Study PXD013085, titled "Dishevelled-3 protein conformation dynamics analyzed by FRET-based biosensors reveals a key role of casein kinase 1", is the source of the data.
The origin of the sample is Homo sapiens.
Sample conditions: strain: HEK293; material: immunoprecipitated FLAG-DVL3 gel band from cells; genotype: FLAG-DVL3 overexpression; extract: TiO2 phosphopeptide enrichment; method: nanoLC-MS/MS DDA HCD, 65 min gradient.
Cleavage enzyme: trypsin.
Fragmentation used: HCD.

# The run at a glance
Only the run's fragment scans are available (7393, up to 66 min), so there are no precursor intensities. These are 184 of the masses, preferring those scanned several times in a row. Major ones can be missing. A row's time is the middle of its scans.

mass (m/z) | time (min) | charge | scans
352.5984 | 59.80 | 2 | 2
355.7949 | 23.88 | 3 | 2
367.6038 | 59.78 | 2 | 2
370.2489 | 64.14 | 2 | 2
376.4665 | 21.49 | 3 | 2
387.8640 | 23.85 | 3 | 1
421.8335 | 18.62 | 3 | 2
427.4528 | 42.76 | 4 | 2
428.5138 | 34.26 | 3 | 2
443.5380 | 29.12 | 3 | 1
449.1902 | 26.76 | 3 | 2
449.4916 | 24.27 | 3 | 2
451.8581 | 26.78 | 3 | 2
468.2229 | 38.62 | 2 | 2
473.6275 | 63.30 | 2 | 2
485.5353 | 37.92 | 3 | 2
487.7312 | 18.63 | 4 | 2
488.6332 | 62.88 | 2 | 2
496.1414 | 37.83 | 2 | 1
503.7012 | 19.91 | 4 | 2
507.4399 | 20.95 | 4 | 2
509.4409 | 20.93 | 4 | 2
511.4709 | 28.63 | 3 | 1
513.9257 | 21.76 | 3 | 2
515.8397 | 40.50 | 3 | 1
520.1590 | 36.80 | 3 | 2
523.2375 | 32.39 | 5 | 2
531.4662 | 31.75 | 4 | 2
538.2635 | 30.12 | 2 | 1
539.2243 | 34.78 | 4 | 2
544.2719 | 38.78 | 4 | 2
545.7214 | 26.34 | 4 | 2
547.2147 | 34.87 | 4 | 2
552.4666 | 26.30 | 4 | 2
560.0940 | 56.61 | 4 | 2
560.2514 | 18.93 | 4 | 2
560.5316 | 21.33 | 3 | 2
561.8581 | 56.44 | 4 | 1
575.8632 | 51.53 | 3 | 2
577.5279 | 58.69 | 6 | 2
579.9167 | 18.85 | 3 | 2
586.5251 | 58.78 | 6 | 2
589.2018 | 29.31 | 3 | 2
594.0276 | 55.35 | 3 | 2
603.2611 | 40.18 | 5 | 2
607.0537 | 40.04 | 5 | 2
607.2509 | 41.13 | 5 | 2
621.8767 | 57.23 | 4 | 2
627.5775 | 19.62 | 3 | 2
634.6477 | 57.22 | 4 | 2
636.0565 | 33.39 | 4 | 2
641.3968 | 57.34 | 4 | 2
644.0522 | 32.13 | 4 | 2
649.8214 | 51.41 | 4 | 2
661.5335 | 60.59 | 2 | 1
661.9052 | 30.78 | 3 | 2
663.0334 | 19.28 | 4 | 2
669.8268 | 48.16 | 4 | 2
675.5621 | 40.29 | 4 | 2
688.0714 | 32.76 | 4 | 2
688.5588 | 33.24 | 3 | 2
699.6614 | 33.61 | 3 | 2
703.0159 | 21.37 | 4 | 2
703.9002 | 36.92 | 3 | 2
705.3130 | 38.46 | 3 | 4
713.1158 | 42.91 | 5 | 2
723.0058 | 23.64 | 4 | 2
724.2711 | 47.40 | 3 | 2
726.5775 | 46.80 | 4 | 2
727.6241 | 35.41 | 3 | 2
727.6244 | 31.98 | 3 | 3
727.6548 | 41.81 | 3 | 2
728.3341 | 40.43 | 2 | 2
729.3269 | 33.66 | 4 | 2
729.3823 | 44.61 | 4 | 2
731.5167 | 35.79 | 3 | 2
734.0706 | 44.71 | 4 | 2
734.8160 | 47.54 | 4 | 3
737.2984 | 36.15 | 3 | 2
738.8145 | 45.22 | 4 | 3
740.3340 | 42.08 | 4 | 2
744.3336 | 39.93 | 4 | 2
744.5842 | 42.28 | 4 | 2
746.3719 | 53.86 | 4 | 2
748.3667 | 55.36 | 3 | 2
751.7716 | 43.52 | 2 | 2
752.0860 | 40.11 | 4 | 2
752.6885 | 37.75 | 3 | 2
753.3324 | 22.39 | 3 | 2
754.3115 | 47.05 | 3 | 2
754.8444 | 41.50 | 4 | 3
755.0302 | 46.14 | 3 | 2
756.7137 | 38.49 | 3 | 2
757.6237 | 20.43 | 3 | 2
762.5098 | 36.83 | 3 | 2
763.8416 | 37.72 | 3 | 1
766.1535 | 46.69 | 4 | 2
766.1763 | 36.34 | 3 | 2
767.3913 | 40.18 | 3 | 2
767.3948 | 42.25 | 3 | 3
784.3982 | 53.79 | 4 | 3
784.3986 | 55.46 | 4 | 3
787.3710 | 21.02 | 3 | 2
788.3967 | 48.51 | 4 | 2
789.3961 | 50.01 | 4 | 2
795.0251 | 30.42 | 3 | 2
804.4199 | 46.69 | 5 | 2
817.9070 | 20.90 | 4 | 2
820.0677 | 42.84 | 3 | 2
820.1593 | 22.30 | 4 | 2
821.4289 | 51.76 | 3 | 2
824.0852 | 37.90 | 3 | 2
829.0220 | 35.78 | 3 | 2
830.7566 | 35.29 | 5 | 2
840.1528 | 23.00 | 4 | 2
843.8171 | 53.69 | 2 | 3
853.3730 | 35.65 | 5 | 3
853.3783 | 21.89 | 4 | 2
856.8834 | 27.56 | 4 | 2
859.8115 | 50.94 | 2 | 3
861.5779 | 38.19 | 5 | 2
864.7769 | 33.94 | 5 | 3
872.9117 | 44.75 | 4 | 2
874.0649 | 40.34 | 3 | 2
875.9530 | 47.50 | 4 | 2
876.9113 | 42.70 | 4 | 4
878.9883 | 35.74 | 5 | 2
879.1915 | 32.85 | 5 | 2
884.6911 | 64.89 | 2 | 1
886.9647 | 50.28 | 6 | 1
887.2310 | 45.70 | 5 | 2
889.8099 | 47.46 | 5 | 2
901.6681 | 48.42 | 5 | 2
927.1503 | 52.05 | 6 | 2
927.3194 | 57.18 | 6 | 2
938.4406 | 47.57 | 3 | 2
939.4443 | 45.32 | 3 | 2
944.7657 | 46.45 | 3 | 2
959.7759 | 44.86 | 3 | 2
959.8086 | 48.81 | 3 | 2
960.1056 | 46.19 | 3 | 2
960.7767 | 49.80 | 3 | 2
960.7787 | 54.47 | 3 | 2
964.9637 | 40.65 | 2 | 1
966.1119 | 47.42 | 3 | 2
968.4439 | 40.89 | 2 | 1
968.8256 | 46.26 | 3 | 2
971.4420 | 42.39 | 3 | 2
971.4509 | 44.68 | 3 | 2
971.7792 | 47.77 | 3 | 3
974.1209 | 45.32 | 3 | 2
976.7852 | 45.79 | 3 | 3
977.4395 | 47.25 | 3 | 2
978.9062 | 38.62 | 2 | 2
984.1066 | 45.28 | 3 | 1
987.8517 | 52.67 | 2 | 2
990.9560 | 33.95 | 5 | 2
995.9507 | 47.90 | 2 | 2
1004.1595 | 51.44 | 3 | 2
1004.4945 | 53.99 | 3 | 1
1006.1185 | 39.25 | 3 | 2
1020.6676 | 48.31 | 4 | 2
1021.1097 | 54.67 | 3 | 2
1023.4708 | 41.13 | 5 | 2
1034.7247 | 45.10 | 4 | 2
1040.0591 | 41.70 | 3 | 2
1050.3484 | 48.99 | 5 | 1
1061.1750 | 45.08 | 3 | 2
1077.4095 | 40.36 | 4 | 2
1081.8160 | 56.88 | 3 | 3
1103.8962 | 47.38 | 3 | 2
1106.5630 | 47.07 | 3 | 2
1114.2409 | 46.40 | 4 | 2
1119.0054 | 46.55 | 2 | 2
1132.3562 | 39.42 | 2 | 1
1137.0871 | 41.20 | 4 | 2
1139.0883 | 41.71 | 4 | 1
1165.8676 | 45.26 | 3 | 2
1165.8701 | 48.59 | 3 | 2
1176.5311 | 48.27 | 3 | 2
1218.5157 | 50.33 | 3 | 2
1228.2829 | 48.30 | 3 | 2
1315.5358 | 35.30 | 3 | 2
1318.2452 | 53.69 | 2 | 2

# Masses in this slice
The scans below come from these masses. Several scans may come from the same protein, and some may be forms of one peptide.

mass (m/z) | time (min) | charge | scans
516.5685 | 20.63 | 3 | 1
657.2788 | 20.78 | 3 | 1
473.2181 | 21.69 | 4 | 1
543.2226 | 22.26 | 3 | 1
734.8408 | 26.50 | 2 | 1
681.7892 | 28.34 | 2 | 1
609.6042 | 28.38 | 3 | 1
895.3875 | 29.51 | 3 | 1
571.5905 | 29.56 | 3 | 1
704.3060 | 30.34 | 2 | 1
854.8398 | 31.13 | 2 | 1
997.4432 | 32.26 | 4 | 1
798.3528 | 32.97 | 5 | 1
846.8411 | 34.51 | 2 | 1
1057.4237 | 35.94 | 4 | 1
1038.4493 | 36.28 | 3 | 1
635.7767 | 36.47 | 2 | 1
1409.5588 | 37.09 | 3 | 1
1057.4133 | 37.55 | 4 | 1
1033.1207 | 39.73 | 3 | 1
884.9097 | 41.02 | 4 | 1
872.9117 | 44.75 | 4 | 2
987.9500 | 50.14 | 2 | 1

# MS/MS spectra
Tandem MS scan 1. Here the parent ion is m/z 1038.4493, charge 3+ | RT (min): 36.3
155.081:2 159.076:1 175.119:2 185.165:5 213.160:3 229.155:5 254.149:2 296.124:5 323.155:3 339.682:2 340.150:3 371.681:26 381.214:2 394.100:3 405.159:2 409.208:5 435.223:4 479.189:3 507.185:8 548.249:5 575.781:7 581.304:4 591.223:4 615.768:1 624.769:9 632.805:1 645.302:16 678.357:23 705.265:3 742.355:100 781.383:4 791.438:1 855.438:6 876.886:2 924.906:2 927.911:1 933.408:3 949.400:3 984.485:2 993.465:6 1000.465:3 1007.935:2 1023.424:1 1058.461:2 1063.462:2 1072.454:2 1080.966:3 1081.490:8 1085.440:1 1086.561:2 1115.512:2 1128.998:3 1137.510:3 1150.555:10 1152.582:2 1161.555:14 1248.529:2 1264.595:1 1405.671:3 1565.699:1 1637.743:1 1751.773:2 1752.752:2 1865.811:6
Peak annotations: 742.355 (y6+), 371.681 (y6++), 678.357 (y6-CH4SO+), 645.302 (y5+), 1161.555 (b12+), 1150.555 (y10-H3PO4+), 624.769 (y10++), 507.185 (internal PS[Phospho]EL), 575.781 (y10-H3PO4++), 993.465 (b10+), 855.438 (y7+), 1865.811 (b18+), 185.165 (a2+), 548.249 (y4+), 591.223 (internal PFC[Carbamidomethyl]AD), 781.383 (b8+), 581.304 (y5-CH4SO+), 1405.671 (b14+), 394.100 (internal PS[Phospho]E), 1080.966 (b21-H3PO4++), 933.408 (b18++), 705.265 (internal PFC[Carbamidomethyl]ADN), 323.155 (y5++), 213.160 (b2+), 1137.510 (b22-H3PO4++), 339.682 (y6-CH4SO++), 1751.773 (b17+), 405.159 (internal PFC[Carbamidomethyl]), 175.119 (y1+), 1248.529 (y10+), 984.485 (y8+), 927.911 (y16-H3PO4++), 159.076 (internal SA), 615.768 (y10-H2O++), 1565.699 (b15+), 791.438 (y7-CH4SO+), 1264.595 (y11-H3PO4+), 632.805 (y11-H3PO4++)
Top hit: LVSAEGSHPDPAPFC[Carbamidomethyl]ADNPS[Phospho]ELPPPM[Oxidation]ER, probability 0.95
From: Segment polarity protein dishevelled homolog DVL-3 (DVL3, Q92997)

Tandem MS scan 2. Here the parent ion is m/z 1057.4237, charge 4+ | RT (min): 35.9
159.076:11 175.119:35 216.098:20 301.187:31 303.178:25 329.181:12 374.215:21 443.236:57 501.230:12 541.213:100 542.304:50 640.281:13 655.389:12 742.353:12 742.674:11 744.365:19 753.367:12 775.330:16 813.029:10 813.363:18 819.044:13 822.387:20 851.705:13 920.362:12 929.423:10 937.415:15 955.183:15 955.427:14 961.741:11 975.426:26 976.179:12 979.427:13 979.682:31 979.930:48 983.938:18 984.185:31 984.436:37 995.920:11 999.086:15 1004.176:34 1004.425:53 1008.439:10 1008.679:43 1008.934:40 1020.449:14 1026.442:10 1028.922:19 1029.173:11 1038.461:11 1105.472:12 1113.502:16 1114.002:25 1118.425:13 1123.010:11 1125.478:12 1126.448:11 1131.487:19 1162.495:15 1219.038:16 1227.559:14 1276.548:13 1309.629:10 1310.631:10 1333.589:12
Peak annotations: 541.213 (y4+), 443.236 (y4-H3PO4+), 542.304 (y5-H3PO4+), 175.119 (y1+), 301.187 (a4+), 303.178 (y2+), 1114.002 (b23-H3PO4++ M+1), 374.215 (y3+), 216.098 (b3+), 822.387 (y7-H3PO4+), 744.365 (b8+), 813.363 (b24+++ M+1), 1219.038 (b24++), 1113.502 (b23-H3PO4++), 775.330 (b23+++), 937.415 (y8-H3PO4+), 1162.495 (b23++), 1227.559 (b25-H3PO4++), 640.281 (y5+), 1276.548 (b25++), 1118.425 (y9-H2O+), 920.362 (y7+), 1105.472 (b22++), 753.367 (y6+), 655.389 (y6-H3PO4+), 329.181 (b4+), 501.230 (b6+), 159.076 (b2+), 1038.461 (y9-H3PO4+), 1310.631 (b13+ M+1), 1309.629 (b13+), 813.029 (b24+++)
Top hit: TGGIGDSRPPSFHPHAGGGS[Phospho]QENLDNDT[Phospho]ETDS[Phospho]LVS[Phospho]AQR, probability 0.60; or TGGIGDSRPPSFHPHAGGGS[Phospho]QENLDNDTET[Phospho]DS[Phospho]LVS[Phospho]AQR, probability 0.20
The doubt is over which residue is modified.
From: Segment polarity protein dishevelled homolog DVL-3 (DVL3, Q92997), if the peptide is right

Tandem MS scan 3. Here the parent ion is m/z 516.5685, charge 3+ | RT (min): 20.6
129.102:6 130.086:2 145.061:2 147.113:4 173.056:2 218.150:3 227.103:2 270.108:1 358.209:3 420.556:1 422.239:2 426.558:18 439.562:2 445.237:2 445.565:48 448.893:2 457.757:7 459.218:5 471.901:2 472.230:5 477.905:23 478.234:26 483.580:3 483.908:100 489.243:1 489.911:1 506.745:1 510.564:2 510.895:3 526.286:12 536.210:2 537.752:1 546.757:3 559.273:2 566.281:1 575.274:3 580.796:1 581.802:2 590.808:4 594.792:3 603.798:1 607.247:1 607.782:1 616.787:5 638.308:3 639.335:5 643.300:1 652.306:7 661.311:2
Peak annotations: 483.908 (p-H3PO4+++), 526.286 (y10-H3PO4++), 457.757 (y9-H3PO4++), 652.306 (b13-H3PO4++), 129.102 (y1-H2O+), 459.218 (y12+++), 639.335 (y12-H3PO4++), 616.787 (b12-H3PO4++), 147.113 (y1+), 590.808 (y11-H3PO4++), 218.150 (y2+), 358.209 (y4-H3PO4+), 546.757 (b10++), 510.895 (p-NH3+++), 130.086 (y1-NH3+), 422.239 (y8-H3PO4++), 510.564 (p-H2O+++), 145.061 (a2+), 536.210 (b5+), 227.103 (internal PE), 173.056 (b2+), 489.243 (b9++), 537.752 (b10-H2O++), 506.745 (y9++), 270.108 (b3+), 607.247 (b6+)
Top hit: DGPEHATRLN[Deamidated]GT[Phospho]AK, probability 0.85
From: Segment polarity protein dishevelled homolog DVL-3 (DVL3, Q92997)

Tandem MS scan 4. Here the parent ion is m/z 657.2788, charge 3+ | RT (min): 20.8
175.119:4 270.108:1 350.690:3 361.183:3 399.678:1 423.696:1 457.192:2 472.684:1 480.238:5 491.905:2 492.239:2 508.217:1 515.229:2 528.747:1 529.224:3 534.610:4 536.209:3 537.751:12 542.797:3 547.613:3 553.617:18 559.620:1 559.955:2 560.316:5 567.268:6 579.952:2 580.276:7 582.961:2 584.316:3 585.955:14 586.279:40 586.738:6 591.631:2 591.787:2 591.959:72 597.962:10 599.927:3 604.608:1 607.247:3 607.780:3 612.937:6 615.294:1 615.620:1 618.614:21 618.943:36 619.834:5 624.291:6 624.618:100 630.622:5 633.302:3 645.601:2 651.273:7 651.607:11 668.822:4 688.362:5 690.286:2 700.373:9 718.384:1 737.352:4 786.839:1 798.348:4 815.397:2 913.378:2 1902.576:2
Relative to scan 3, the neutral mass is about 422.13 Da heavier. Recurring here: scan 3's b3+, b5+ and b6+. Shifted by that mass, divided by the ion's charge: that scan's y12+++ to 599.927 (y15+++ here).
Peak annotations: 624.618 (p-H3PO4+++), 537.751 (b10-H3PO4++), 651.607 (p-NH3+++), 700.373 (y7-H3PO4+), 651.273 (p-H2O+++), 586.738 (b10++), 560.316 (y5+), 480.238 (b9-H3PO4++), 668.822 (y12-H3PO4++), 737.352 (y13-H3PO4++), 798.348 (y7+), 175.119 (y1+), 633.302 (y11-H3PO4++), 599.927 (y15+++), 350.690 (y7-H3PO4++), 361.183 (y3+), 607.247 (b6+), 536.209 (b5+), 529.224 (b9++), 542.797 (y10-H3PO4++), 457.192 (y8++), 690.286 (b7-H3PO4+), 815.397 (y8-H3PO4+), 913.378 (y8+), 591.787 (y10++), 508.217 (a5+), 399.678 (y7++), 423.696 (b8-H3PO4++), 472.684 (b8++), 270.108 (b3+)
Top hit: DGPEHAT[Phospho]RLN[Deamidated]GT[Phospho]AKGER, probability 0.90
From: Segment polarity protein dishevelled homolog DVL-3 (DVL3, Q92997)

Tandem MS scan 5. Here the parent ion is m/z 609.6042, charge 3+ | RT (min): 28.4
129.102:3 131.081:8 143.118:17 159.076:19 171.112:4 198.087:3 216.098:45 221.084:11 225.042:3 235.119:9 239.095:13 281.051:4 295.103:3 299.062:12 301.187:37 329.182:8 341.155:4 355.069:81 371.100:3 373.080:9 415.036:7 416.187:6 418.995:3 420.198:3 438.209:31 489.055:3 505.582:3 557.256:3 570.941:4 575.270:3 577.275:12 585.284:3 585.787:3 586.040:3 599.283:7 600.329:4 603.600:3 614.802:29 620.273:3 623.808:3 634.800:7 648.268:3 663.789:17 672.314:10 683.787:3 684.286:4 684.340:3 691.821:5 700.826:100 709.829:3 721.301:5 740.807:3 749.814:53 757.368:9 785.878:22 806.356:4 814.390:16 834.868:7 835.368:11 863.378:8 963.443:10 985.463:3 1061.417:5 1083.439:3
Peak annotations: 700.826 (y14-H3PO4++), 749.814 (y14++), 216.098 (b3+), 301.187 (a4+), 438.209 (y5+), 614.802 (y12-H3PO4++), 785.878 (y16-H3PO4++), 159.076 (b2+), 663.789 (y12++), 143.118 (internal GI-CO), 814.390 (y17-H3PO4++), 835.368 (y16++ M+1), 672.314 (y13-H3PO4++), 757.368 (y15-H3PO4++), 235.119 (internal HP), 329.182 (b4+), 131.081 (a2+), 863.378 (y17++), 834.868 (y16++), 416.187 (internal GDSR), 721.301 (y13++), 341.155 (y4+), 806.356 (y15++), 171.112 (internal GI), 1083.439 (y10+), 740.807 (y14-H2O++), 198.087 (b3-H2O+), 575.270 (y6+), 985.463 (y10-H3PO4+), 620.273 (y11++), 603.600 (p-H2O+++)
Top hit: TGGIGDSRPPS[Phospho]FHPHAGG, probability 0.98
From: Segment polarity protein dishevelled homolog DVL-3 (DVL3, Q92997)

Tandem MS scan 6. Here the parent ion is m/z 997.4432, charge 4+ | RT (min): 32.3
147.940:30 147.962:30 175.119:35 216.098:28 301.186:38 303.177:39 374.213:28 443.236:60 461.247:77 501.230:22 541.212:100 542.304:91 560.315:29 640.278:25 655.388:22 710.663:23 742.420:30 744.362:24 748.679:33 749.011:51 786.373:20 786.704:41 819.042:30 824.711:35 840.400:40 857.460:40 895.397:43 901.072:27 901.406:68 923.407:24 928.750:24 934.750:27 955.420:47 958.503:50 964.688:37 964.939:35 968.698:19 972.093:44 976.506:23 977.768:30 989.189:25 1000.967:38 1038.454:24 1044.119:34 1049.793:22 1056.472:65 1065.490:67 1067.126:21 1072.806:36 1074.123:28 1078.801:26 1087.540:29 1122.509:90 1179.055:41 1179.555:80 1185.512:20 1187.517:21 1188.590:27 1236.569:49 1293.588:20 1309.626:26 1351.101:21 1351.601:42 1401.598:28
Peak annotations: 541.212 (y4+), 542.304 (y5-H3PO4+), 1122.509 (b23++), 1179.555 (b24++ M+1), 901.406 (b27+++ M+1), 1065.490 (b22++), 1056.472 (y9+), 443.236 (y4-H3PO4+), 749.011 (b23+++ M+1), 958.503 (y9-H3PO4+), 1236.569 (b25++), 955.420 (y8+), 1351.601 (b27++ M+1), 1179.055 (b24++), 786.704 (b24+++ M+1), 840.400 (y7+), 303.177 (y2+), 1000.967 (b21++), 824.711 (b25+++), 175.119 (y1+), 748.679 (b23+++), 742.420 (y7-H3PO4+), 977.768 (b29+++), 1087.540 (y10-H3PO4+), 374.213 (y3+), 216.098 (b3+), 1401.598 (y12+), 901.072 (b27+++), 1188.590 (y11-H3PO4+), 934.750 (b28+++), 1309.626 (b13+), 1078.801 (b32+++), 640.278 (y5+), 744.362 (b8+), 1038.454 (y9-H2O+), 710.663 (b22+++), 1049.793 (b31+++), 501.230 (b6+), 655.388 (y6-H3PO4+), 1351.101 (b27++), 786.373 (b24+++), 1293.588 (b26++), 1185.512 (y10+)
Top hit: TGGIGDSRPPSFHPHAGGGSQENLDNDTETDSLVS[Phospho]AQR, probability 0.99
From: Segment polarity protein dishevelled homolog DVL-3 (DVL3, Q92997)

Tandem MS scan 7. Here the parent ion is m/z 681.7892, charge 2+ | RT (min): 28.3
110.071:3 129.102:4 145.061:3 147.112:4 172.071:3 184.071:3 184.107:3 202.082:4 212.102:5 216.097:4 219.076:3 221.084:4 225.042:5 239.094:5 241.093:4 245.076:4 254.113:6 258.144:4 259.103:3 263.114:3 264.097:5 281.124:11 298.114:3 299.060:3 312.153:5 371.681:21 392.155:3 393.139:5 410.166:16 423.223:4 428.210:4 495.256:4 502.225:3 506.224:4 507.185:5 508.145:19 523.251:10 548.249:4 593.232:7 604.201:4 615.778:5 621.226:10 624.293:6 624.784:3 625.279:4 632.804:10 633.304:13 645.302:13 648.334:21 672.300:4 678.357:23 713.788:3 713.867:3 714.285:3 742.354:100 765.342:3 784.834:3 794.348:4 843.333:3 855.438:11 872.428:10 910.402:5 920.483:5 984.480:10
Relative to scan 1, the neutral mass is about 1750.76 Da lighter. Shared peaks include scan 1's y4+, y5+, y6+, y6++, y7+ and y8+.
Peak annotations: 742.354 (y6+), 678.357 (y6-CH4SO+), 371.681 (y6++), 508.145 (b4+), 410.166 (b4-H3PO4+), 645.302 (y5+), 633.304 (p-H3PO4++ M+1), 855.438 (y7+), 281.124 (b3-H3PO4+), 523.251 (b5-H3PO4+), 621.226 (b5+), 984.480 (y8+), 632.804 (p-H3PO4++), 593.232 (a5+), 507.185 (internal PS[Phospho]EL), 212.102 (b2+), 920.483 (y8-CH4SO+), 548.249 (y4+), 604.201 (b5-NH3+), 184.107 (a2+)
Top hit: NPS[Phospho]ELPPPM[Oxidation]ER, probability 0.98
From: Segment polarity protein dishevelled homolog DVL-3 (DVL3, Q92997)

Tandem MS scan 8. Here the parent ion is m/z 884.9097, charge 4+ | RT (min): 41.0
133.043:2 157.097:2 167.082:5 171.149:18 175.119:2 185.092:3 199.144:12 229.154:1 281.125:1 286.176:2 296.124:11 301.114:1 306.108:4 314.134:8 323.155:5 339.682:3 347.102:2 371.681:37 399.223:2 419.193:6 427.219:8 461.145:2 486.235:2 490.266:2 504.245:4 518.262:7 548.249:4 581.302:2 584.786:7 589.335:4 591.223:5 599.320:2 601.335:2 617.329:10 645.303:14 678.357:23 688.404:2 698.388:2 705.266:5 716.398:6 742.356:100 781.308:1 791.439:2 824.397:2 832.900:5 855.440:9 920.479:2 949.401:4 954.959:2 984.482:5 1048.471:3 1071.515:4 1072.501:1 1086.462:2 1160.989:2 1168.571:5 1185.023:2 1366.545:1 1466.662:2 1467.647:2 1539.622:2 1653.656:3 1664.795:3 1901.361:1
Peak annotations: 742.356 (y6+), 371.681 (y6++), 678.357 (y6-CH4SO+), 171.149 (a2+), 645.303 (y5+), 199.144 (b2+), 296.124 (internal PSE-H2O), 617.329 (b5+), 855.440 (y7+), 427.219 (internal PSEL), 314.134 (internal PSE), 518.262 (internal VSW[Dioxidation]L), 584.786 (y10++), 716.398 (b6+), 419.193 (internal SW[Dioxidation]L), 1168.571 (y10+), 832.900 (b16++), 591.223 (internal PFC[Carbamidomethyl]AD), 323.155 (y5++), 984.482 (y8+), 167.082 (internal PS-H2O), 705.266 (internal PFC[Carbamidomethyl]ADN), 306.108 (internal SW[Dioxidation]), 589.335 (a5+), 504.245 (b4+), 548.249 (y4+), 1071.515 (y9+), 339.682 (y6-CH4SO++), 1664.795 (b16+), 185.092 (internal PS), 286.176 (b3+), 599.320 (b5-H2O+), 461.145 (internal C[Carbamidomethyl]ADN), 581.302 (y5-CH4SO+), 347.102 (internal C[Carbamidomethyl]AD), 157.097 (internal PS-CO), 175.119 (y1+), 954.959 (b18++), 486.235 (b4-H2O+), 698.388 (b6-H2O+), 688.404 (a6+), 920.479 (y8-CH4SO+), 1185.023 (b22++), 791.439 (y7-CH4SO+), 133.043 (imm C(cam)), 301.114 (internal ADN)
Top hit: VVSW[Dioxidation]LVSAEGSHPDPAPFC[Carbamidomethyl]ADNPSELPPPM[Oxidation]ER, probability 0.40
From: Segment polarity protein dishevelled homolog DVL-3 (DVL3, Q92997), if the peptide is right

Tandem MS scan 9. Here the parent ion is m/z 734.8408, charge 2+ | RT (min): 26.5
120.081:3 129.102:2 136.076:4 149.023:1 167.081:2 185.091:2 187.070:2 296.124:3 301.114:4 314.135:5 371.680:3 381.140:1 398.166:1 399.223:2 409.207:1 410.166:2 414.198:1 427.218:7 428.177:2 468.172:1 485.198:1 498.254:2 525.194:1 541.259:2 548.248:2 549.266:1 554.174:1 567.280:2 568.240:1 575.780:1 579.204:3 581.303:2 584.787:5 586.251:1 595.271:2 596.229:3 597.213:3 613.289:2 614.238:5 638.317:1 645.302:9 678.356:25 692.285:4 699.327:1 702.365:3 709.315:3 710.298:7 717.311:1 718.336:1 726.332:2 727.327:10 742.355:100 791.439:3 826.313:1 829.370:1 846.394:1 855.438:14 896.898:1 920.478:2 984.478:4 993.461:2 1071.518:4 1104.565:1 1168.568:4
Compared with scan 7, the neutral mass is about 106.10 Da heavier. The peaks in common include that scan's y4+, y5+, y6+, y6++, y7+ and y8+. Shifted by that mass: scan 7's b4+ to 614.238 (b6+ here), b5+ to 727.327 (b7+ here).
Peak annotations: 742.355 (y6+), 678.356 (y6-CH4SO+), 855.438 (y7+), 727.327 (b7+), 645.302 (y5+), 710.298 (b7-NH3+), 427.218 (internal PSEL), 314.135 (internal PSE), 584.787 (y10++), 614.238 (b6+), 984.478 (y8+), 301.114 (b3+), 1168.568 (y10+), 1071.518 (y9+), 371.680 (y6++), 791.439 (y7-CH4SO+), 596.229 (b6-H2O+), 597.213 (b6-NH3+), 296.124 (internal PSE-H2O), 709.315 (b7-H2O+), 548.248 (y4+), 920.478 (y8-CH4SO+), 185.091 (internal PS), 428.177 (internal NPSE), 167.081 (internal PS-H2O), 187.070 (b2+), 581.303 (y5-CH4SO+), 726.332 (p-NH3++), 381.140 (b4-NH3+), 699.327 (y12++), 575.780 (y10-H2O++), 398.166 (b4+), 1104.565 (y10-CH4SO+), 468.172 (b5-NH3+), 568.240 (internal PPPM[Oxidation]E), 485.198 (b5+)
Top hit: ADNPSELPPPM[Oxidation]ER, probability 0.98
From: Segment polarity protein dishevelled homolog DVL-3 (DVL3, Q92997)

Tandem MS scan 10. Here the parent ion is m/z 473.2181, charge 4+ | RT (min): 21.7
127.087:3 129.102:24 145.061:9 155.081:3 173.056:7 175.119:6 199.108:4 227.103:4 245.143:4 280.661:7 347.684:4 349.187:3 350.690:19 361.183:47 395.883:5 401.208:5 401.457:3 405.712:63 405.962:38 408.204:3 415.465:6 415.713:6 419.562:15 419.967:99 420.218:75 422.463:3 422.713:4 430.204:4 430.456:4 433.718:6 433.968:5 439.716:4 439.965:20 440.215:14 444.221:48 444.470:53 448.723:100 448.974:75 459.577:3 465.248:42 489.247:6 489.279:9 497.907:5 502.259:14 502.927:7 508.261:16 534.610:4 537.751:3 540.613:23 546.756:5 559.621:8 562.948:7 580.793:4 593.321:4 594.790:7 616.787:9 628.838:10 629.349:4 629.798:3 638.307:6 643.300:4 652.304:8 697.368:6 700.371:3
Relative to scan 4, this peptide measures about 79.97 Da lighter. Recurring here: scan 4's y1+ and y3+. Shifted by that mass, divided by the ion's charge: scan 4's b9++ to 489.247, b10++ to 546.756.
Peak annotations: 448.723 (p-H3PO4++++), 448.974 (p-H3PO4++++ M+1), 361.183 (y3+), 350.690 (y7-H3PO4++), 628.838 (y12-H3PO4++), 616.787 (b12-H3PO4++), 489.279 (y4+), 145.061 (a2+), 652.304 (b13-H3PO4++), 280.661 (y5++), 173.056 (b2+), 697.368 (y13-H3PO4++), 489.247 (b9++), 175.119 (y1+), 497.907 (y13+++), 546.756 (b10++), 245.143 (y4++), 593.321 (y11-H3PO4++), 430.456 (y15++++ M+1), 430.204 (y15++++), 408.204 (y8-H3PO4++), 700.371 (y7-H3PO4+), 537.751 (b10-H2O++)
Top hit: DGPEHATRLN[Deamidated]GT[Phospho]AKGER, probability 0.65
From: Segment polarity protein dishevelled homolog DVL-3 (DVL3, Q92997), if the peptide is right

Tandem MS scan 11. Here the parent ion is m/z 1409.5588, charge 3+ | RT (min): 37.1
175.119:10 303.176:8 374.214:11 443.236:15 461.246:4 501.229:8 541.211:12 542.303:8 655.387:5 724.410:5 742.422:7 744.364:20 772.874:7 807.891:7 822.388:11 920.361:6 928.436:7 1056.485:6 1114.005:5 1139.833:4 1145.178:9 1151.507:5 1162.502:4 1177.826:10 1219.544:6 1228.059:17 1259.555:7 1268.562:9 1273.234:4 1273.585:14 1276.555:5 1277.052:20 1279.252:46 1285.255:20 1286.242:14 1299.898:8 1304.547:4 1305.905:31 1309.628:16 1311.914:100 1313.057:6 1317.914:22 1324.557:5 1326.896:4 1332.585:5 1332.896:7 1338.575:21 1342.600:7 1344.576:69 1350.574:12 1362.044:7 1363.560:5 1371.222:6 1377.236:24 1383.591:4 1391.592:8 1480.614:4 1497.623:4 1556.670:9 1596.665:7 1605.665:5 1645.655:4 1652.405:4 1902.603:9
Peak annotations: 744.364 (b8+), 1309.628 (b13+), 443.236 (y4-H3PO4+), 541.211 (y4+), 822.388 (y7-H3PO4+), 374.214 (y3+), 175.119 (y1+), 303.176 (y2+), 542.303 (y5-H3PO4+), 501.229 (b6+), 807.891 (b16++), 1056.485 (b22-H3PO4++), 920.361 (y7+), 1276.555 (b25++), 1324.557 (b26-H2O++), 655.387 (y6-H3PO4+), 1162.502 (b23++), 1645.655 (b31-NH3++)
Top hit: TGGIGDSRPPSFHPHAGGGS[Phospho]QENLDNDT[Phospho]ETDS[Phospho]LVS[Phospho]AQR, probability 0.45; or TGGIGDSRPPSFHPHAGGGS[Phospho]QENLDNDTET[Phospho]DS[Phospho]LVS[Phospho]AQR, probability 0.30; or TGGIGDSRPPSFHPHAGGGS[Phospho]QENLDNDT[Phospho]ET[Phospho]DSLVS[Phospho]AQR, probability 0.05
The doubt is over which residue is modified.
From: Segment polarity protein dishevelled homolog DVL-3 (DVL3, Q92997)

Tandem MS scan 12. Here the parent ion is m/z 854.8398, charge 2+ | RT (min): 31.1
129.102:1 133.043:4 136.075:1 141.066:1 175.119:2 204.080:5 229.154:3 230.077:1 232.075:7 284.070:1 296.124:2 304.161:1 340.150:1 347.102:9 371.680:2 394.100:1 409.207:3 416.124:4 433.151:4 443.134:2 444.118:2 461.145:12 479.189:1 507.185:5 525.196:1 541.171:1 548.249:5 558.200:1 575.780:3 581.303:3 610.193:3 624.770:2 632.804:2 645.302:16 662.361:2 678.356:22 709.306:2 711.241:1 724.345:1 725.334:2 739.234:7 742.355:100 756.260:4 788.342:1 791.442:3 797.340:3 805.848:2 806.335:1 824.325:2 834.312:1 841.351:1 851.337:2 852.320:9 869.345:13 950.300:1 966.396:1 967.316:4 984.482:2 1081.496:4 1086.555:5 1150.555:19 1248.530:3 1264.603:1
Against scan 7, the neutral mass is about 346.10 Da heavier. Recurring here: that scan's y4+, y5+, y6+ and y8+. Moved by the same mass: scan 7's b2+ to 558.200 (b5+ here), b5+ to 967.316 (b8+ here).
Peak annotations: 742.355 (y6+), 678.356 (y6-CH4SO+), 1150.555 (y10-H3PO4+), 645.302 (y5+), 869.345 (b8-H3PO4+), 461.145 (b4+), 347.102 (b3+), 232.075 (b2+), 204.080 (a2+), 548.249 (y4+), 507.185 (internal PS[Phospho]EL), 967.316 (b8+), 433.151 (a4+), 133.043 (a1+), 756.260 (b7-H3PO4+), 575.780 (y10-H3PO4++), 1248.530 (y10+), 791.442 (y7-CH4SO+), 581.303 (y5-CH4SO+), 624.770 (y10++), 175.119 (y1+), 632.804 (y11-H3PO4++), 725.334 (y6-NH3+), 984.482 (y8+), 444.118 (b4-NH3+), 805.848 (p-H3PO4++), 443.134 (b4-H2O+), 724.345 (y6-H2O+), 966.396 (b9-H3PO4+), 541.171 (b5-NH3+), 950.300 (b8-NH3+), 394.100 (internal PS[Phospho]E), 1264.603 (y11-H3PO4+), 558.200 (b5+), 230.077 (internal DN), 304.161 (y2+)
Top hit: C[Carbamidomethyl]ADNPS[Phospho]ELPPPM[Oxidation]ER, probability 0.95
From: Segment polarity protein dishevelled homolog DVL-3 (DVL3, Q92997)

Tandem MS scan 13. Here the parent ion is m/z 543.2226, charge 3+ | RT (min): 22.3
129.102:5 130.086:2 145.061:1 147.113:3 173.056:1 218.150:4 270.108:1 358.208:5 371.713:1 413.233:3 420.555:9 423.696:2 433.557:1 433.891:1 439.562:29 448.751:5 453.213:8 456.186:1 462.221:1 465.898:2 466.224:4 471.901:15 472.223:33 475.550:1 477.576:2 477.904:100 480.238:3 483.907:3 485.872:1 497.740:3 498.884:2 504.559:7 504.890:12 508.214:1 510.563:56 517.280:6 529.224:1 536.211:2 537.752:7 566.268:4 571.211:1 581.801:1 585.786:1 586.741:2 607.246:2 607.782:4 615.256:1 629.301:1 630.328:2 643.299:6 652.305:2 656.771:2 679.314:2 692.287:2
Against scan 3, this peptide measures about 79.96 Da heavier. Recurring here: scan 3's b2+, b3+, b5+, b6+, y1+ and y2+. Moved by the same mass, divided by the ion's charge: scan 3's b9++ to 529.224, b10++ to 586.741, y12+++ to 485.872.
Peak annotations: 510.563 (p-H3PO4+++), 537.752 (b10-H3PO4++), 358.208 (y4-H3PO4+), 129.102 (y1-H2O+), 566.268 (b11-H3PO4++), 218.150 (y2+), 147.113 (y1+), 480.238 (b9-H3PO4++), 497.740 (y9-H3PO4++), 536.211 (b5+), 656.771 (b12-H3PO4++), 692.287 (b13-H3PO4++), 679.314 (y12-H3PO4++), 130.086 (y1-NH3+), 423.696 (b8-H3PO4++), 607.246 (b6+), 586.741 (b10++), 485.872 (y12+++), 371.713 (y7-H3PO4++), 456.186 (y4+), 462.221 (y8-H3PO4++), 529.224 (b9++), 145.061 (a2+), 615.256 (b11++), 270.108 (b3+), 508.214 (a5+), 571.211 (y5+), 173.056 (b2+)
Top hit: DGPEHAT[Phospho]RLN[Deamidated]GT[Phospho]AK, probability 0.85
From: Segment polarity protein dishevelled homolog DVL-3 (DVL3, Q92997)

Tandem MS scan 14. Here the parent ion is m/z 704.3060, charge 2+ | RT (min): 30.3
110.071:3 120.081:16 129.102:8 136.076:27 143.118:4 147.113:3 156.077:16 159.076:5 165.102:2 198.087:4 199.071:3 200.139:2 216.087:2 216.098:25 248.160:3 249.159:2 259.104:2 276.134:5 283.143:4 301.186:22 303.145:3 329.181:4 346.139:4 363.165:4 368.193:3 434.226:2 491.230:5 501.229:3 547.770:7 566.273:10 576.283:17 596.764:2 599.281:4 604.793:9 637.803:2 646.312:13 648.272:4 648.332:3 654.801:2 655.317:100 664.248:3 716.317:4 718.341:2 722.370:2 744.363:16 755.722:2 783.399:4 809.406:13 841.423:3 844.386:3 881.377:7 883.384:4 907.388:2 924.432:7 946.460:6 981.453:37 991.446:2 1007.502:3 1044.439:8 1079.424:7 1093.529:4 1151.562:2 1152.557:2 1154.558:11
Against scan 5, this peptide measures about 419.19 Da lighter. Shared peaks include scan 5's b2+, b3+ and b4+. Moved by the same mass, divided by the ion's charge: that scan's y6+ to 156.077 (y1+ here), y10+ to 664.248 (y5+ here), y15++ to 596.764 (y10++ here).
Peak annotations: 655.317 (p-H3PO4++), 981.453 (y9-H3PO4+), 216.098 (b3+), 301.186 (a4+), 576.283 (y11-H3PO4++), 120.081 (imm F), 156.077 (y1+), 744.363 (b8+), 809.406 (y7-H3PO4+), 1154.558 (b12-H3PO4+), 566.273 (y5-H3PO4+), 604.793 (y12-H3PO4++), 924.432 (y8-H3PO4+), 547.770 (y10-H3PO4++), 1079.424 (y9+), 159.076 (b2+), 491.230 (y9-H3PO4++), 329.181 (b4+), 198.087 (b3-H2O+), 303.145 (y2+), 664.248 (y5+), 1007.502 (b11-H3PO4+), 501.229 (b6+), 368.193 (b5-H2O+), 110.071 (imm H), 841.423 (b9+), 722.370 (y6-H3PO4+), 907.388 (y7+), 1152.557 (y11-H3PO4+ M+1), 1151.562 (y11-H3PO4+), 596.764 (y10++)
Top hit: TGGIGDSRPPS[Phospho]FH, probability 0.99
From: Segment polarity protein dishevelled homolog DVL-3 (DVL3, Q92997) (or a close relative)

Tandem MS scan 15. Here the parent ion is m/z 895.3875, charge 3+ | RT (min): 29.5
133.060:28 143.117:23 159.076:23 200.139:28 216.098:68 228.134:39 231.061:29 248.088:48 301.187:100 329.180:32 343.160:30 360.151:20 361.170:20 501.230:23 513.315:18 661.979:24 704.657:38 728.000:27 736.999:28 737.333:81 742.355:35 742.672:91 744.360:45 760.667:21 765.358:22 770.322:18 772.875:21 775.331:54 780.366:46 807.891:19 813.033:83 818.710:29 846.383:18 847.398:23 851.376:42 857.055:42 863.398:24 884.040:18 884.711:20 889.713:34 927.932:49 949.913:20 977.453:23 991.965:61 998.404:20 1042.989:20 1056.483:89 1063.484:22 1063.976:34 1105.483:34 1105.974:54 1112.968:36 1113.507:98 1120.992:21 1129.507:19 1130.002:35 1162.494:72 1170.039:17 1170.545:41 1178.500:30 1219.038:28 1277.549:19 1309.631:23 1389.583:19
Relative to scan 5, the neutral mass is about 857.35 Da heavier. The peaks in common include scan 5's b2+, b3+ and b4+. Shifted by that mass, divided by the ion's charge: scan 5's y14++ to 1178.500 (y22++ here).
Peak annotations: 301.187 (a4+), 1113.507 (b23-H3PO4++), 1056.483 (b22-H3PO4++), 1162.494 (b23++), 216.098 (b3+), 991.965 (b21-H3PO4++), 927.932 (b20-H3PO4++), 248.088 (y2+), 744.360 (b8+), 1170.545 (b24-H3PO4++ M+1), 228.134 (internal NL), 1130.002 (y22-H3PO4++ M+1), 1105.483 (b22++), 889.713 (p-NH3+++), 329.180 (b4+), 1178.500 (y22++), 343.160 (y3-H2O+), 231.061 (y2-NH3+), 133.060 (y1+), 200.139 (internal NL-CO), 1219.038 (b24++), 159.076 (b2+), 501.230 (b6+), 1309.631 (b13+), 361.170 (y3+), 807.891 (b16++), 1277.549 (y13-H3PO4+), 1129.507 (y22-H3PO4++), 1170.039 (b24-H3PO4++)
Top hit: TGGIGDSRPPSFHPHAGGGS[Phospho]QENLDN, probability 0.99
From: Segment polarity protein dishevelled homolog DVL-3 (DVL3, Q92997)

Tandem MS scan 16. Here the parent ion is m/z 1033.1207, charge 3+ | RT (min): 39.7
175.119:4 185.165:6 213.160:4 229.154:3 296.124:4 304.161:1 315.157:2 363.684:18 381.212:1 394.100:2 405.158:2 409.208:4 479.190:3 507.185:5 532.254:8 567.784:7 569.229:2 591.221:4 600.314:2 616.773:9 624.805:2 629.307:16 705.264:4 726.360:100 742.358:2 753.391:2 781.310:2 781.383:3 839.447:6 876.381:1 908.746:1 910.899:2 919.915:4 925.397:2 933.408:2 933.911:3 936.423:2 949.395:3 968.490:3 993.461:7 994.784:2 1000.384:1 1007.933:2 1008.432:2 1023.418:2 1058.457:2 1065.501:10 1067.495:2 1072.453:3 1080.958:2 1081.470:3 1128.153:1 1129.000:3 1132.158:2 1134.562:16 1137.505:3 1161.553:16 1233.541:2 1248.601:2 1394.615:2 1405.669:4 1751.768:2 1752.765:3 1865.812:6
Compared with scan 1, this peptide measures about 15.99 Da lighter. Shared peaks include scan 1's b8+, b10+, b12+, b14+, b17+, b18+, b18++ and y1+. Shifted by that mass, divided by the ion's charge: scan 1's y4+ to 532.254, y5+ to 629.307, y5++ to 315.157, y6+ to 726.360, y6++ to 363.684.
Peak annotations: 726.360 (y6+), 363.684 (y6++), 1134.562 (y10-H3PO4+), 629.307 (y5+), 1161.553 (b12+), 616.773 (y10++), 532.254 (y4+), 993.461 (b10+), 567.784 (y10-H3PO4++), 185.165 (a2+), 839.447 (y7+), 1865.812 (b18+), 507.185 (internal PS[Phospho]EL), 213.160 (b2+), 175.119 (y1+), 919.915 (y16-H3PO4++), 591.221 (internal PFC[Carbamidomethyl]AD), 1405.669 (b14+), 705.264 (internal PFC[Carbamidomethyl]ADN), 968.490 (y8+), 781.383 (b8+), 1137.505 (b22-H3PO4++), 933.911 (b18++ M+1), 1752.765 (b17+ M+1), 624.805 (y11-H3PO4++), 933.408 (b18++), 1248.601 (y11-H3PO4+), 315.157 (y5++), 405.158 (internal PFC[Carbamidomethyl]), 1751.768 (b17+), 394.100 (internal PS[Phospho]E), 1080.958 (b21-H3PO4++), 753.391 (a8+), 304.161 (y2+), 876.381 (b17++)
Top hit: LVSAEGSHPDPAPFC[Carbamidomethyl]ADNPS[Phospho]ELPPPMER, probability 0.99
From: Segment polarity protein dishevelled homolog DVL-3 (DVL3, Q92997)

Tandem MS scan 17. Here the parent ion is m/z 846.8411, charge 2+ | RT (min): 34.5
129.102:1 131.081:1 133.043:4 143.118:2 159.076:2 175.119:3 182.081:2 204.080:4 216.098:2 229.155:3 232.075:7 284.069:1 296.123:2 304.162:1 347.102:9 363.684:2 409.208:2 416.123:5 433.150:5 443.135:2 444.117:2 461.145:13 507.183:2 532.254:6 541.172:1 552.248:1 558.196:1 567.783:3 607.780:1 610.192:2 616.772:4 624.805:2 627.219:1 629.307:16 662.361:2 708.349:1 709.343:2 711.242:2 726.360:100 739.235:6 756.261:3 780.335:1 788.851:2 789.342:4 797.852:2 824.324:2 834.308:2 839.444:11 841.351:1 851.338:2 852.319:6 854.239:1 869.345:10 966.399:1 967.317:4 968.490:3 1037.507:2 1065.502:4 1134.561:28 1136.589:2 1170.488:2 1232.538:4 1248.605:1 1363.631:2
Relative to scan 12, this peptide measures about 16.00 Da lighter. The peaks in common include scan 12's b2+, b3+, b4+, b5+, b8+, y1+ and y2+. Shifted by that mass: scan 12's y4+ to 532.254, y5+ to 629.307, y6+ to 726.360, y8+ to 968.490, y10+ to 1232.538.
Peak annotations: 726.360 (y6+), 1134.561 (y10-H3PO4+), 629.307 (y5+), 461.145 (b4+), 839.444 (y7+), 869.345 (b8-H3PO4+), 347.102 (b3+), 232.075 (b2+), 532.254 (y4+), 433.150 (a4+), 204.080 (a2+), 133.043 (a1+), 967.317 (b8+), 616.772 (y10++), 1232.538 (y10+), 567.783 (y10-H3PO4++), 756.261 (b7-H3PO4+), 175.119 (y1+), 968.490 (y8+), 507.183 (internal PS[Phospho]EL), 444.117 (b4-NH3+), 624.805 (y11-H3PO4++), 797.852 (p-H3PO4++), 1037.507 (y9-H3PO4+), 1363.631 (y12-H3PO4+), 443.135 (b4-H2O+), 708.349 (y6-H2O+), 1248.605 (y11-H3PO4+), 966.399 (b9-H3PO4+), 552.248 (internal PPPME), 541.172 (b5-NH3+), 558.196 (b5+), 304.162 (y2+), 627.219 (b6-H3PO4+), 854.239 (b7+)
Top hit: C[Carbamidomethyl]ADNPS[Phospho]ELPPPMER, probability 0.99
From: Segment polarity protein dishevelled homolog DVL-3 (DVL3, Q92997)

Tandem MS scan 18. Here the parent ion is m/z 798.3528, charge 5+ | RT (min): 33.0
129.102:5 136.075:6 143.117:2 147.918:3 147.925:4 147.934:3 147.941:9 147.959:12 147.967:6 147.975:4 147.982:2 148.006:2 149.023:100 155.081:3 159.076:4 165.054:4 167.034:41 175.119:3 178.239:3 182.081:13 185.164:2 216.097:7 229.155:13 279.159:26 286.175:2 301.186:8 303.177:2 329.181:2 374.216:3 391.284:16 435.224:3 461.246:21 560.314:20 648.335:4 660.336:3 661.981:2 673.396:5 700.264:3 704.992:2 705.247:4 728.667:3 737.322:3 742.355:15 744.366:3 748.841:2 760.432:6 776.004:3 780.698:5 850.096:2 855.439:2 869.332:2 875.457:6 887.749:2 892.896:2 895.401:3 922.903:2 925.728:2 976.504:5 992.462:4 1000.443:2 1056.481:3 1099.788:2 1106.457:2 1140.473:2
Peak annotations: 461.246 (y4+), 560.314 (y5+), 301.186 (a4+), 216.097 (b3+), 875.457 (y8+), 760.432 (y7+), 976.504 (y9+), 673.396 (y6+), 159.076 (b2+), 374.216 (y3+), 1056.481 (b22-H3PO4++), 175.119 (y1+), 744.366 (b8+), 737.322 (b22+++), 303.177 (y2+), 329.181 (b4+)
Top hit: TGGIGDSRPPS[Phospho]FHPHAGGGSQENLDN[Deamidated]DTETDSLVSAQR, probability 0.30; or TGGIGDSRPPS[Phospho]FHPHAGGGSQEN[Deamidated]LDNDTETDSLVSAQR, probability 0.30; or TGGIGDSRPPSFHPHAGGGS[Phospho]QENLDNDTETDSLVSAQR via the M+1 peak, probability 0.10; or TGGIGDSRPPS[Phospho]FHPHAGGGSQ[Deamidated]ENLDNDTETDSLVSAQR, probability 0.05
From: Segment polarity protein dishevelled homolog DVL-3 (DVL3, Q92997), if the peptide is right

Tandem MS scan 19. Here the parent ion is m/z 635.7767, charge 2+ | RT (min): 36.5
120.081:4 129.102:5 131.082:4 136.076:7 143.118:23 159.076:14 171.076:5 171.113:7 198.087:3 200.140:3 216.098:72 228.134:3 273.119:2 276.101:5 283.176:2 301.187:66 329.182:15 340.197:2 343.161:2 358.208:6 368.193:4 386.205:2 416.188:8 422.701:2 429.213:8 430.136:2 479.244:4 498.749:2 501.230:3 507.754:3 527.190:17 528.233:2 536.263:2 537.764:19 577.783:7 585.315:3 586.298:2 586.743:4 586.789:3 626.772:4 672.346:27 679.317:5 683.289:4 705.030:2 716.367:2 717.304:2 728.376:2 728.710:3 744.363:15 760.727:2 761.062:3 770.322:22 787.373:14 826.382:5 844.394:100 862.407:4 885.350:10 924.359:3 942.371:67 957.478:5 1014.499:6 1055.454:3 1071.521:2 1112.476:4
Against scan 14, the neutral mass is about 137.06 Da lighter. The peaks in common include scan 14's b2+, b3+, b4+, b6+ and b8+. Shifted by that mass, divided by the ion's charge: that scan's y5+ to 527.190 (y4+ here), y7+ to 770.322 (y6+ here), y9+ to 942.371 (y8+ here), y10++ to 528.233 (y9++ here).
Peak annotations: 844.394 (y8-H3PO4+), 216.098 (b3+), 942.371 (y8+), 301.187 (a4+), 672.346 (y6-H3PO4+), 143.118 (internal GI-CO), 770.322 (y6+), 527.190 (y4+), 329.182 (b4+), 744.363 (b8+), 159.076 (b2+), 787.373 (y7-H3PO4+), 885.350 (y7+), 429.213 (y4-H3PO4+), 416.188 (internal GDSR), 171.113 (internal GI), 1014.499 (y10-H3PO4+), 358.208 (a5+), 957.478 (y9-H3PO4+), 131.082 (a2+), 626.772 (p-H2O++), 368.193 (b5-H2O+), 479.244 (y9-H3PO4++), 1112.476 (y10+), 120.081 (imm F), 683.289 (y5+), 228.134 (internal GGI), 1055.454 (y9+), 501.230 (b6+), 507.754 (y10-H3PO4++), 586.789 (p-H3PO4++), 585.315 (y5-H3PO4+), 924.359 (y8-H2O+), 198.087 (b3-H2O+), 1071.521 (y11-H3PO4+), 386.205 (b5+), 430.136 (y3+), 536.263 (y11-H3PO4++), 528.233 (y9++), 343.161 (internal GIGD), 716.367 (a8+), 422.701 (y8-H3PO4++)
Top hit: TGGIGDSRPPS[Phospho]F, probability 0.99
From: Segment polarity protein dishevelled homolog DVL-3 (DVL3, Q92997) (or a close relative)

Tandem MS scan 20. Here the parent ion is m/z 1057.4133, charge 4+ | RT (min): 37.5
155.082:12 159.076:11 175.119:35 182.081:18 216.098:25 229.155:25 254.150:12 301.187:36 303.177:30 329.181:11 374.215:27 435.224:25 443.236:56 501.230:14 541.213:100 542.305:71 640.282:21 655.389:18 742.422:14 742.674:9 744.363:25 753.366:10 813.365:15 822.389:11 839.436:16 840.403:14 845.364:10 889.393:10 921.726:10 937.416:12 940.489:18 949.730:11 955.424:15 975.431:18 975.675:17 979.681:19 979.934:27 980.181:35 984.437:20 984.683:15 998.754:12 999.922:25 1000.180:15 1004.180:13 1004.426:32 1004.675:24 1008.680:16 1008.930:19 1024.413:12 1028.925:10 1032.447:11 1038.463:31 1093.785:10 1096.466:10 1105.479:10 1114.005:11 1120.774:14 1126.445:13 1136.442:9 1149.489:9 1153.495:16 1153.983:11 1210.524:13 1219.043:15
Compared with scan 6, the neutral mass is about 239.88 Da heavier. The peaks in common include scan 6's b8+, y1+, y2+, y3+, y4+, y5+, y7+ and y8+.
Peak annotations: 541.213 (y4+), 542.305 (y5-H3PO4+), 443.236 (y4-H3PO4+), 301.187 (a4+), 175.119 (y1+), 1038.463 (y9-H3PO4+), 303.177 (y2+), 374.215 (y3+), 216.098 (b3+), 744.363 (b8+), 640.282 (y5+), 655.389 (y6-H3PO4+), 1153.495 (b23-H3PO4++), 955.424 (y8+), 742.422 (y7-H3PO4+), 840.403 (y7+), 501.230 (b6+), 937.416 (y8-H2O+), 822.389 (y7-H2O+), 159.076 (b2+), 329.181 (b4+), 753.366 (y6+), 1096.466 (b22-H3PO4++), 1136.442 (y9+)
Top hit: TGGIGDSRPPS[Phospho]FHPHAGGGS[Phospho]QENLDNDTET[Phospho]DSLVS[Phospho]AQR, probability 0.55; or TGGIGDSRPPS[Phospho]FHPHAGGGS[Phospho]QENLDNDTETDS[Phospho]LVS[Phospho]AQR, probability 0.10; or TGGIGDS[Phospho]RPPSFHPHAGGGS[Phospho]QENLDNDTET[Phospho]DSLVS[Phospho]AQR, probability 0.05; or TGGIGDSRPPSFHPHAGGGS[Phospho]QENLDNDT[Phospho]ET[Phospho]DSLVS[Phospho]AQR, probability 0.05
The doubt is over which residue is modified.
From: Segment polarity protein dishevelled homolog DVL-3 (DVL3, Q92997), if the peptide is right

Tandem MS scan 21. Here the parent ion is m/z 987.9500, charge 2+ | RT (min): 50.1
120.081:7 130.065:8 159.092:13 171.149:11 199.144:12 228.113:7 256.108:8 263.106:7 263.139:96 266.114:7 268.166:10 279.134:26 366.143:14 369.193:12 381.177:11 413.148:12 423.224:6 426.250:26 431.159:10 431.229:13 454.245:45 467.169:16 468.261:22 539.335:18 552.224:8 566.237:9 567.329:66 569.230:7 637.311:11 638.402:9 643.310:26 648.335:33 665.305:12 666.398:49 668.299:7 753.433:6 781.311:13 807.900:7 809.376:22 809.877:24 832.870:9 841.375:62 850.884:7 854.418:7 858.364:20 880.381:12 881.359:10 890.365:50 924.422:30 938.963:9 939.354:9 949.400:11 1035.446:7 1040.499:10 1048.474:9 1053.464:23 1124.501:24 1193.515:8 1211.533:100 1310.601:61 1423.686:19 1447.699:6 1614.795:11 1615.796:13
Peak annotations: 1211.533 (y12+), 263.139 (y2+), 567.329 (b5-H3PO4+), 1310.601 (y13+), 666.398 (b6-H3PO4+), 454.245 (b4-H3PO4+), 924.422 (y9+), 643.310 (y6+), 1124.501 (y11+), 1053.464 (y10+), 1423.686 (y14+), 467.169 (internal S[Phospho]WL), 366.143 (b3+), 431.229 (y4+), 1615.796 (b16-H3PO4+ M+1), 159.092 (imm W), 665.305 (b5+), 199.144 (b2+), 171.149 (a2+), 637.311 (a5+), 1614.795 (b16-H3PO4+), 381.177 (internal PDPA), 268.166 (b3-H3PO4+), 566.237 (internal VS[Phospho]WL), 938.963 (p-H3PO4++), 1193.515 (y12-H2O+), 552.224 (b4+), 120.081 (imm F), 1035.446 (y10-H2O+), 807.900 (b16-H3PO4++), 753.433 (b7-H3PO4+)
Top hit: VVS[Phospho]WLVSAEGSHPDPAPF, probability 0.99
From: Segment polarity protein dishevelled homolog DVL-3 (DVL3, Q92997)

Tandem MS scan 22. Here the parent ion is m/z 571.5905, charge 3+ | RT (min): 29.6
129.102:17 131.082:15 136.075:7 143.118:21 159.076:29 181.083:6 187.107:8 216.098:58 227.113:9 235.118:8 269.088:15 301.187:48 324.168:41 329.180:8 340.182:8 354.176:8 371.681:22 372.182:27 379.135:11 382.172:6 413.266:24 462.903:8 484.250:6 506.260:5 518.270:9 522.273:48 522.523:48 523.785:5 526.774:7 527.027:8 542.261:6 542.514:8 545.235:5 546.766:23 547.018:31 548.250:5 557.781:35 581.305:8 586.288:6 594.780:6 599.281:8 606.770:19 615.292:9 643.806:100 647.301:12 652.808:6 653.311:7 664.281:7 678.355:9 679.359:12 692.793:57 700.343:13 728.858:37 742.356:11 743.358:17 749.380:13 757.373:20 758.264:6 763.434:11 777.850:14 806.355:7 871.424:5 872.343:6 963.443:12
Against scan 5, this peptide measures about 114.04 Da lighter. Shared peaks include scan 5's b2+, b3+ and b4+. Shifted by that mass, divided by the ion's charge: that scan's y4+ to 227.113 (y2+ here), y5+ to 324.168 (y3+ here), y12++ to 606.770 (y10++ here), y13++ to 664.281 (y11++ here), y14++ to 692.793 (y12++ here).
Peak annotations: 643.806 (y12-H3PO4++), 216.098 (b3+), 692.793 (y12++), 301.187 (a4+), 324.168 (y3+), 728.858 (y14-H3PO4++), 557.781 (y10-H3PO4++), 159.076 (b2+), 757.373 (y15-H3PO4++), 606.770 (y10++), 131.082 (a2+), 777.850 (y14++), 700.343 (y13-H3PO4++), 615.292 (y11-H3PO4++), 227.113 (y2+), 235.118 (internal HP), 329.180 (b4+), 806.355 (y15++), 664.281 (y11++), 872.343 (y7+), 871.424 (y8-H3PO4+)
Top hit: TGGIGDSRPPS[Phospho]FHPHA, probability 0.90; or TGGIGDS[Phospho]RPPSFHPHA, probability 0.05
The doubt is over which residue is modified.
From: Segment polarity protein dishevelled homolog DVL-3 (DVL3, Q92997)

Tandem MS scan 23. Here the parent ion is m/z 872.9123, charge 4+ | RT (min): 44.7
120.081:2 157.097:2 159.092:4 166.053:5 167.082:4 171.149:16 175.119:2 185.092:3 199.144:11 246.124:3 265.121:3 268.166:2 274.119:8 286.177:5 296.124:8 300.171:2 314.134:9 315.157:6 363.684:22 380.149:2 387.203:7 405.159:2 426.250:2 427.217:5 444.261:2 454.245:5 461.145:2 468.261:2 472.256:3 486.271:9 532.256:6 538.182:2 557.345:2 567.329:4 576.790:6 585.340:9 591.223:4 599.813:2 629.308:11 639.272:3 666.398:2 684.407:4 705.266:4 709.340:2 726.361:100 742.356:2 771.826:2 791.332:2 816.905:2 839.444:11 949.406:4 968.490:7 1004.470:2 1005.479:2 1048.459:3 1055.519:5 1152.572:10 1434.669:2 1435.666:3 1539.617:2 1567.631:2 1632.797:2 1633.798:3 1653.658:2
Against scan 16, this peptide measures about 391.28 Da heavier. Recurring here: that scan's y1+, y4+, y5+, y5++, y6+, y6++, y7+ and y8+.
Peak annotations: 726.361 (y6+), 363.684 (y6++), 171.149 (a2+), 629.308 (y5+), 839.444 (y7+), 199.144 (b2+), 1152.572 (y10+), 486.271 (internal VSWL), 585.340 (b5+), 314.134 (internal PSE), 274.119 (internal SW), 296.124 (internal PSE-H2O), 968.490 (y8+), 387.203 (internal SWL), 576.790 (y10++), 532.256 (y4+), 315.157 (y5++), 454.245 (b4-H2O+), 427.217 (internal PSEL), 1055.519 (y9+), 286.177 (b3+), 591.223 (internal PFC[Carbamidomethyl]AD), 567.329 (b5-H2O+), 159.092 (imm W), 705.266 (internal PFC[Carbamidomethyl]ADN), 684.407 (b6+), 167.082 (internal PS-H2O), 185.092 (internal PS), 472.256 (b4+), 1633.798 (b16+ M+1), 1435.666 (y13-H2O+ M+1), 246.124 (internal SW-CO), 444.261 (a4+), 1632.797 (b16+), 461.145 (internal C[Carbamidomethyl]ADN), 816.905 (b16++), 120.081 (imm F), 709.340 (y6-NH3+), 175.119 (y1+), 666.398 (b6-H2O+), 1434.669 (y13-H2O+), 300.171 (internal WL), 557.345 (a5+), 405.159 (internal PFC[Carbamidomethyl]), 268.166 (b3-H2O+), 157.097 (internal PS-CO)
Top hit: VVSWLVSAEGSHPDPAPFC[Carbamidomethyl]ADNPSELPPPMER, probability 0.90
From: Segment polarity protein dishevelled homolog DVL-3 (DVL3, Q92997)

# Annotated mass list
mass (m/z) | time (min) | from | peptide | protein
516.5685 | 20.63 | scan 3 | DGPEHATRLN[Deamidated]GT[Phospho]AK | DVL3
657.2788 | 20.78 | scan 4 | DGPEHAT[Phospho]RLN[Deamidated]GT[Phospho]AKGER | DVL3
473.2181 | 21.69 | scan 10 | DGPEHATRLN[Deamidated]GT[Phospho]AKGER (uncertain) | DVL3, if the peptide is right
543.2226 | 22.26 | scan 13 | DGPEHAT[Phospho]RLN[Deamidated]GT[Phospho]AK | DVL3
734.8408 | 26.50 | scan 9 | ADNPSELPPPM[Oxidation]ER | DVL3
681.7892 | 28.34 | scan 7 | NPS[Phospho]ELPPPM[Oxidation]ER | DVL3
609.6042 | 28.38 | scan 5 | TGGIGDSRPPS[Phospho]FHPHAGG | DVL3
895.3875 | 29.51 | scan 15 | TGGIGDSRPPSFHPHAGGGS[Phospho]QENLDN | DVL3
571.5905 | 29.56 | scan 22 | TGGIGDSRPPS[Phospho]FHPHA (site uncertain) | DVL3
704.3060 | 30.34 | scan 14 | TGGIGDSRPPS[Phospho]FH | DVL3 (or a close relative)
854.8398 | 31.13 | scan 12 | C[Carbamidomethyl]ADNPS[Phospho]ELPPPM[Oxidation]ER | DVL3
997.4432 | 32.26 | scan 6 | TGGIGDSRPPSFHPHAGGGSQENLDNDTETDSLVS[Phospho]AQR | DVL3
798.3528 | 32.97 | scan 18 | TGGIGDSRPPS[Phospho]FHPHAGGGSQENLDN[Deamidated]DTETDSLVSAQR (only a guess) | DVL3, if the peptide is right
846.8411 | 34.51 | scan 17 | C[Carbamidomethyl]ADNPS[Phospho]ELPPPMER | DVL3
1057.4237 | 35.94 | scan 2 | TGGIGDSRPPSFHPHAGGGS[Phospho]QENLDNDT[Phospho]ETDS[Phospho]LVS[Phospho]AQR (uncertain) | DVL3, if the peptide is right
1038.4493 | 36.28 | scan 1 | LVSAEGSHPDPAPFC[Carbamidomethyl]ADNPS[Phospho]ELPPPM[Oxidation]ER | DVL3
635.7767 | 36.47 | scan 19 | TGGIGDSRPPS[Phospho]F | DVL3 (or a close relative)
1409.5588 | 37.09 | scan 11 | TGGIGDSRPPSFHPHAGGGS[Phospho]QENLDNDT[Phospho]ETDS[Phospho]LVS[Phospho]AQR (site uncertain) | DVL3
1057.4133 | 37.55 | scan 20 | TGGIGDSRPPS[Phospho]FHPHAGGGS[Phospho]QENLDNDTET[Phospho]DSLVS[Phospho]AQR (uncertain) | DVL3, if the peptide is right
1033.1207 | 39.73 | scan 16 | LVSAEGSHPDPAPFC[Carbamidomethyl]ADNPS[Phospho]ELPPPMER | DVL3
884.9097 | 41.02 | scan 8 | VVSW[Dioxidation]LVSAEGSHPDPAPFC[Carbamidomethyl]ADNPSELPPPM[Oxidation]ER (only a guess) | DVL3, if the peptide is right
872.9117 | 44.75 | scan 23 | VVSWLVSAEGSHPDPAPFC[Carbamidomethyl]ADNPSELPPPMER | DVL3
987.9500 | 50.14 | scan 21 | VVS[Phospho]WLVSAEGSHPDPAPF | DVL3

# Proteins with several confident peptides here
- Scans 1, 3, 4, 5, 6, 7, 9, 11, 12, 13, 14, 15, 16, 17, 19, 21, 22 and 23: 14 peptides of Segment polarity protein dishevelled homolog DVL-3 (DVL3, Q92997). These scans cover residues 74-143 and 150-166 of its 716 residues. 2 of the peptides could also come from a close relative. Scans 2, 8, 10, 18 and 20 may belong here too.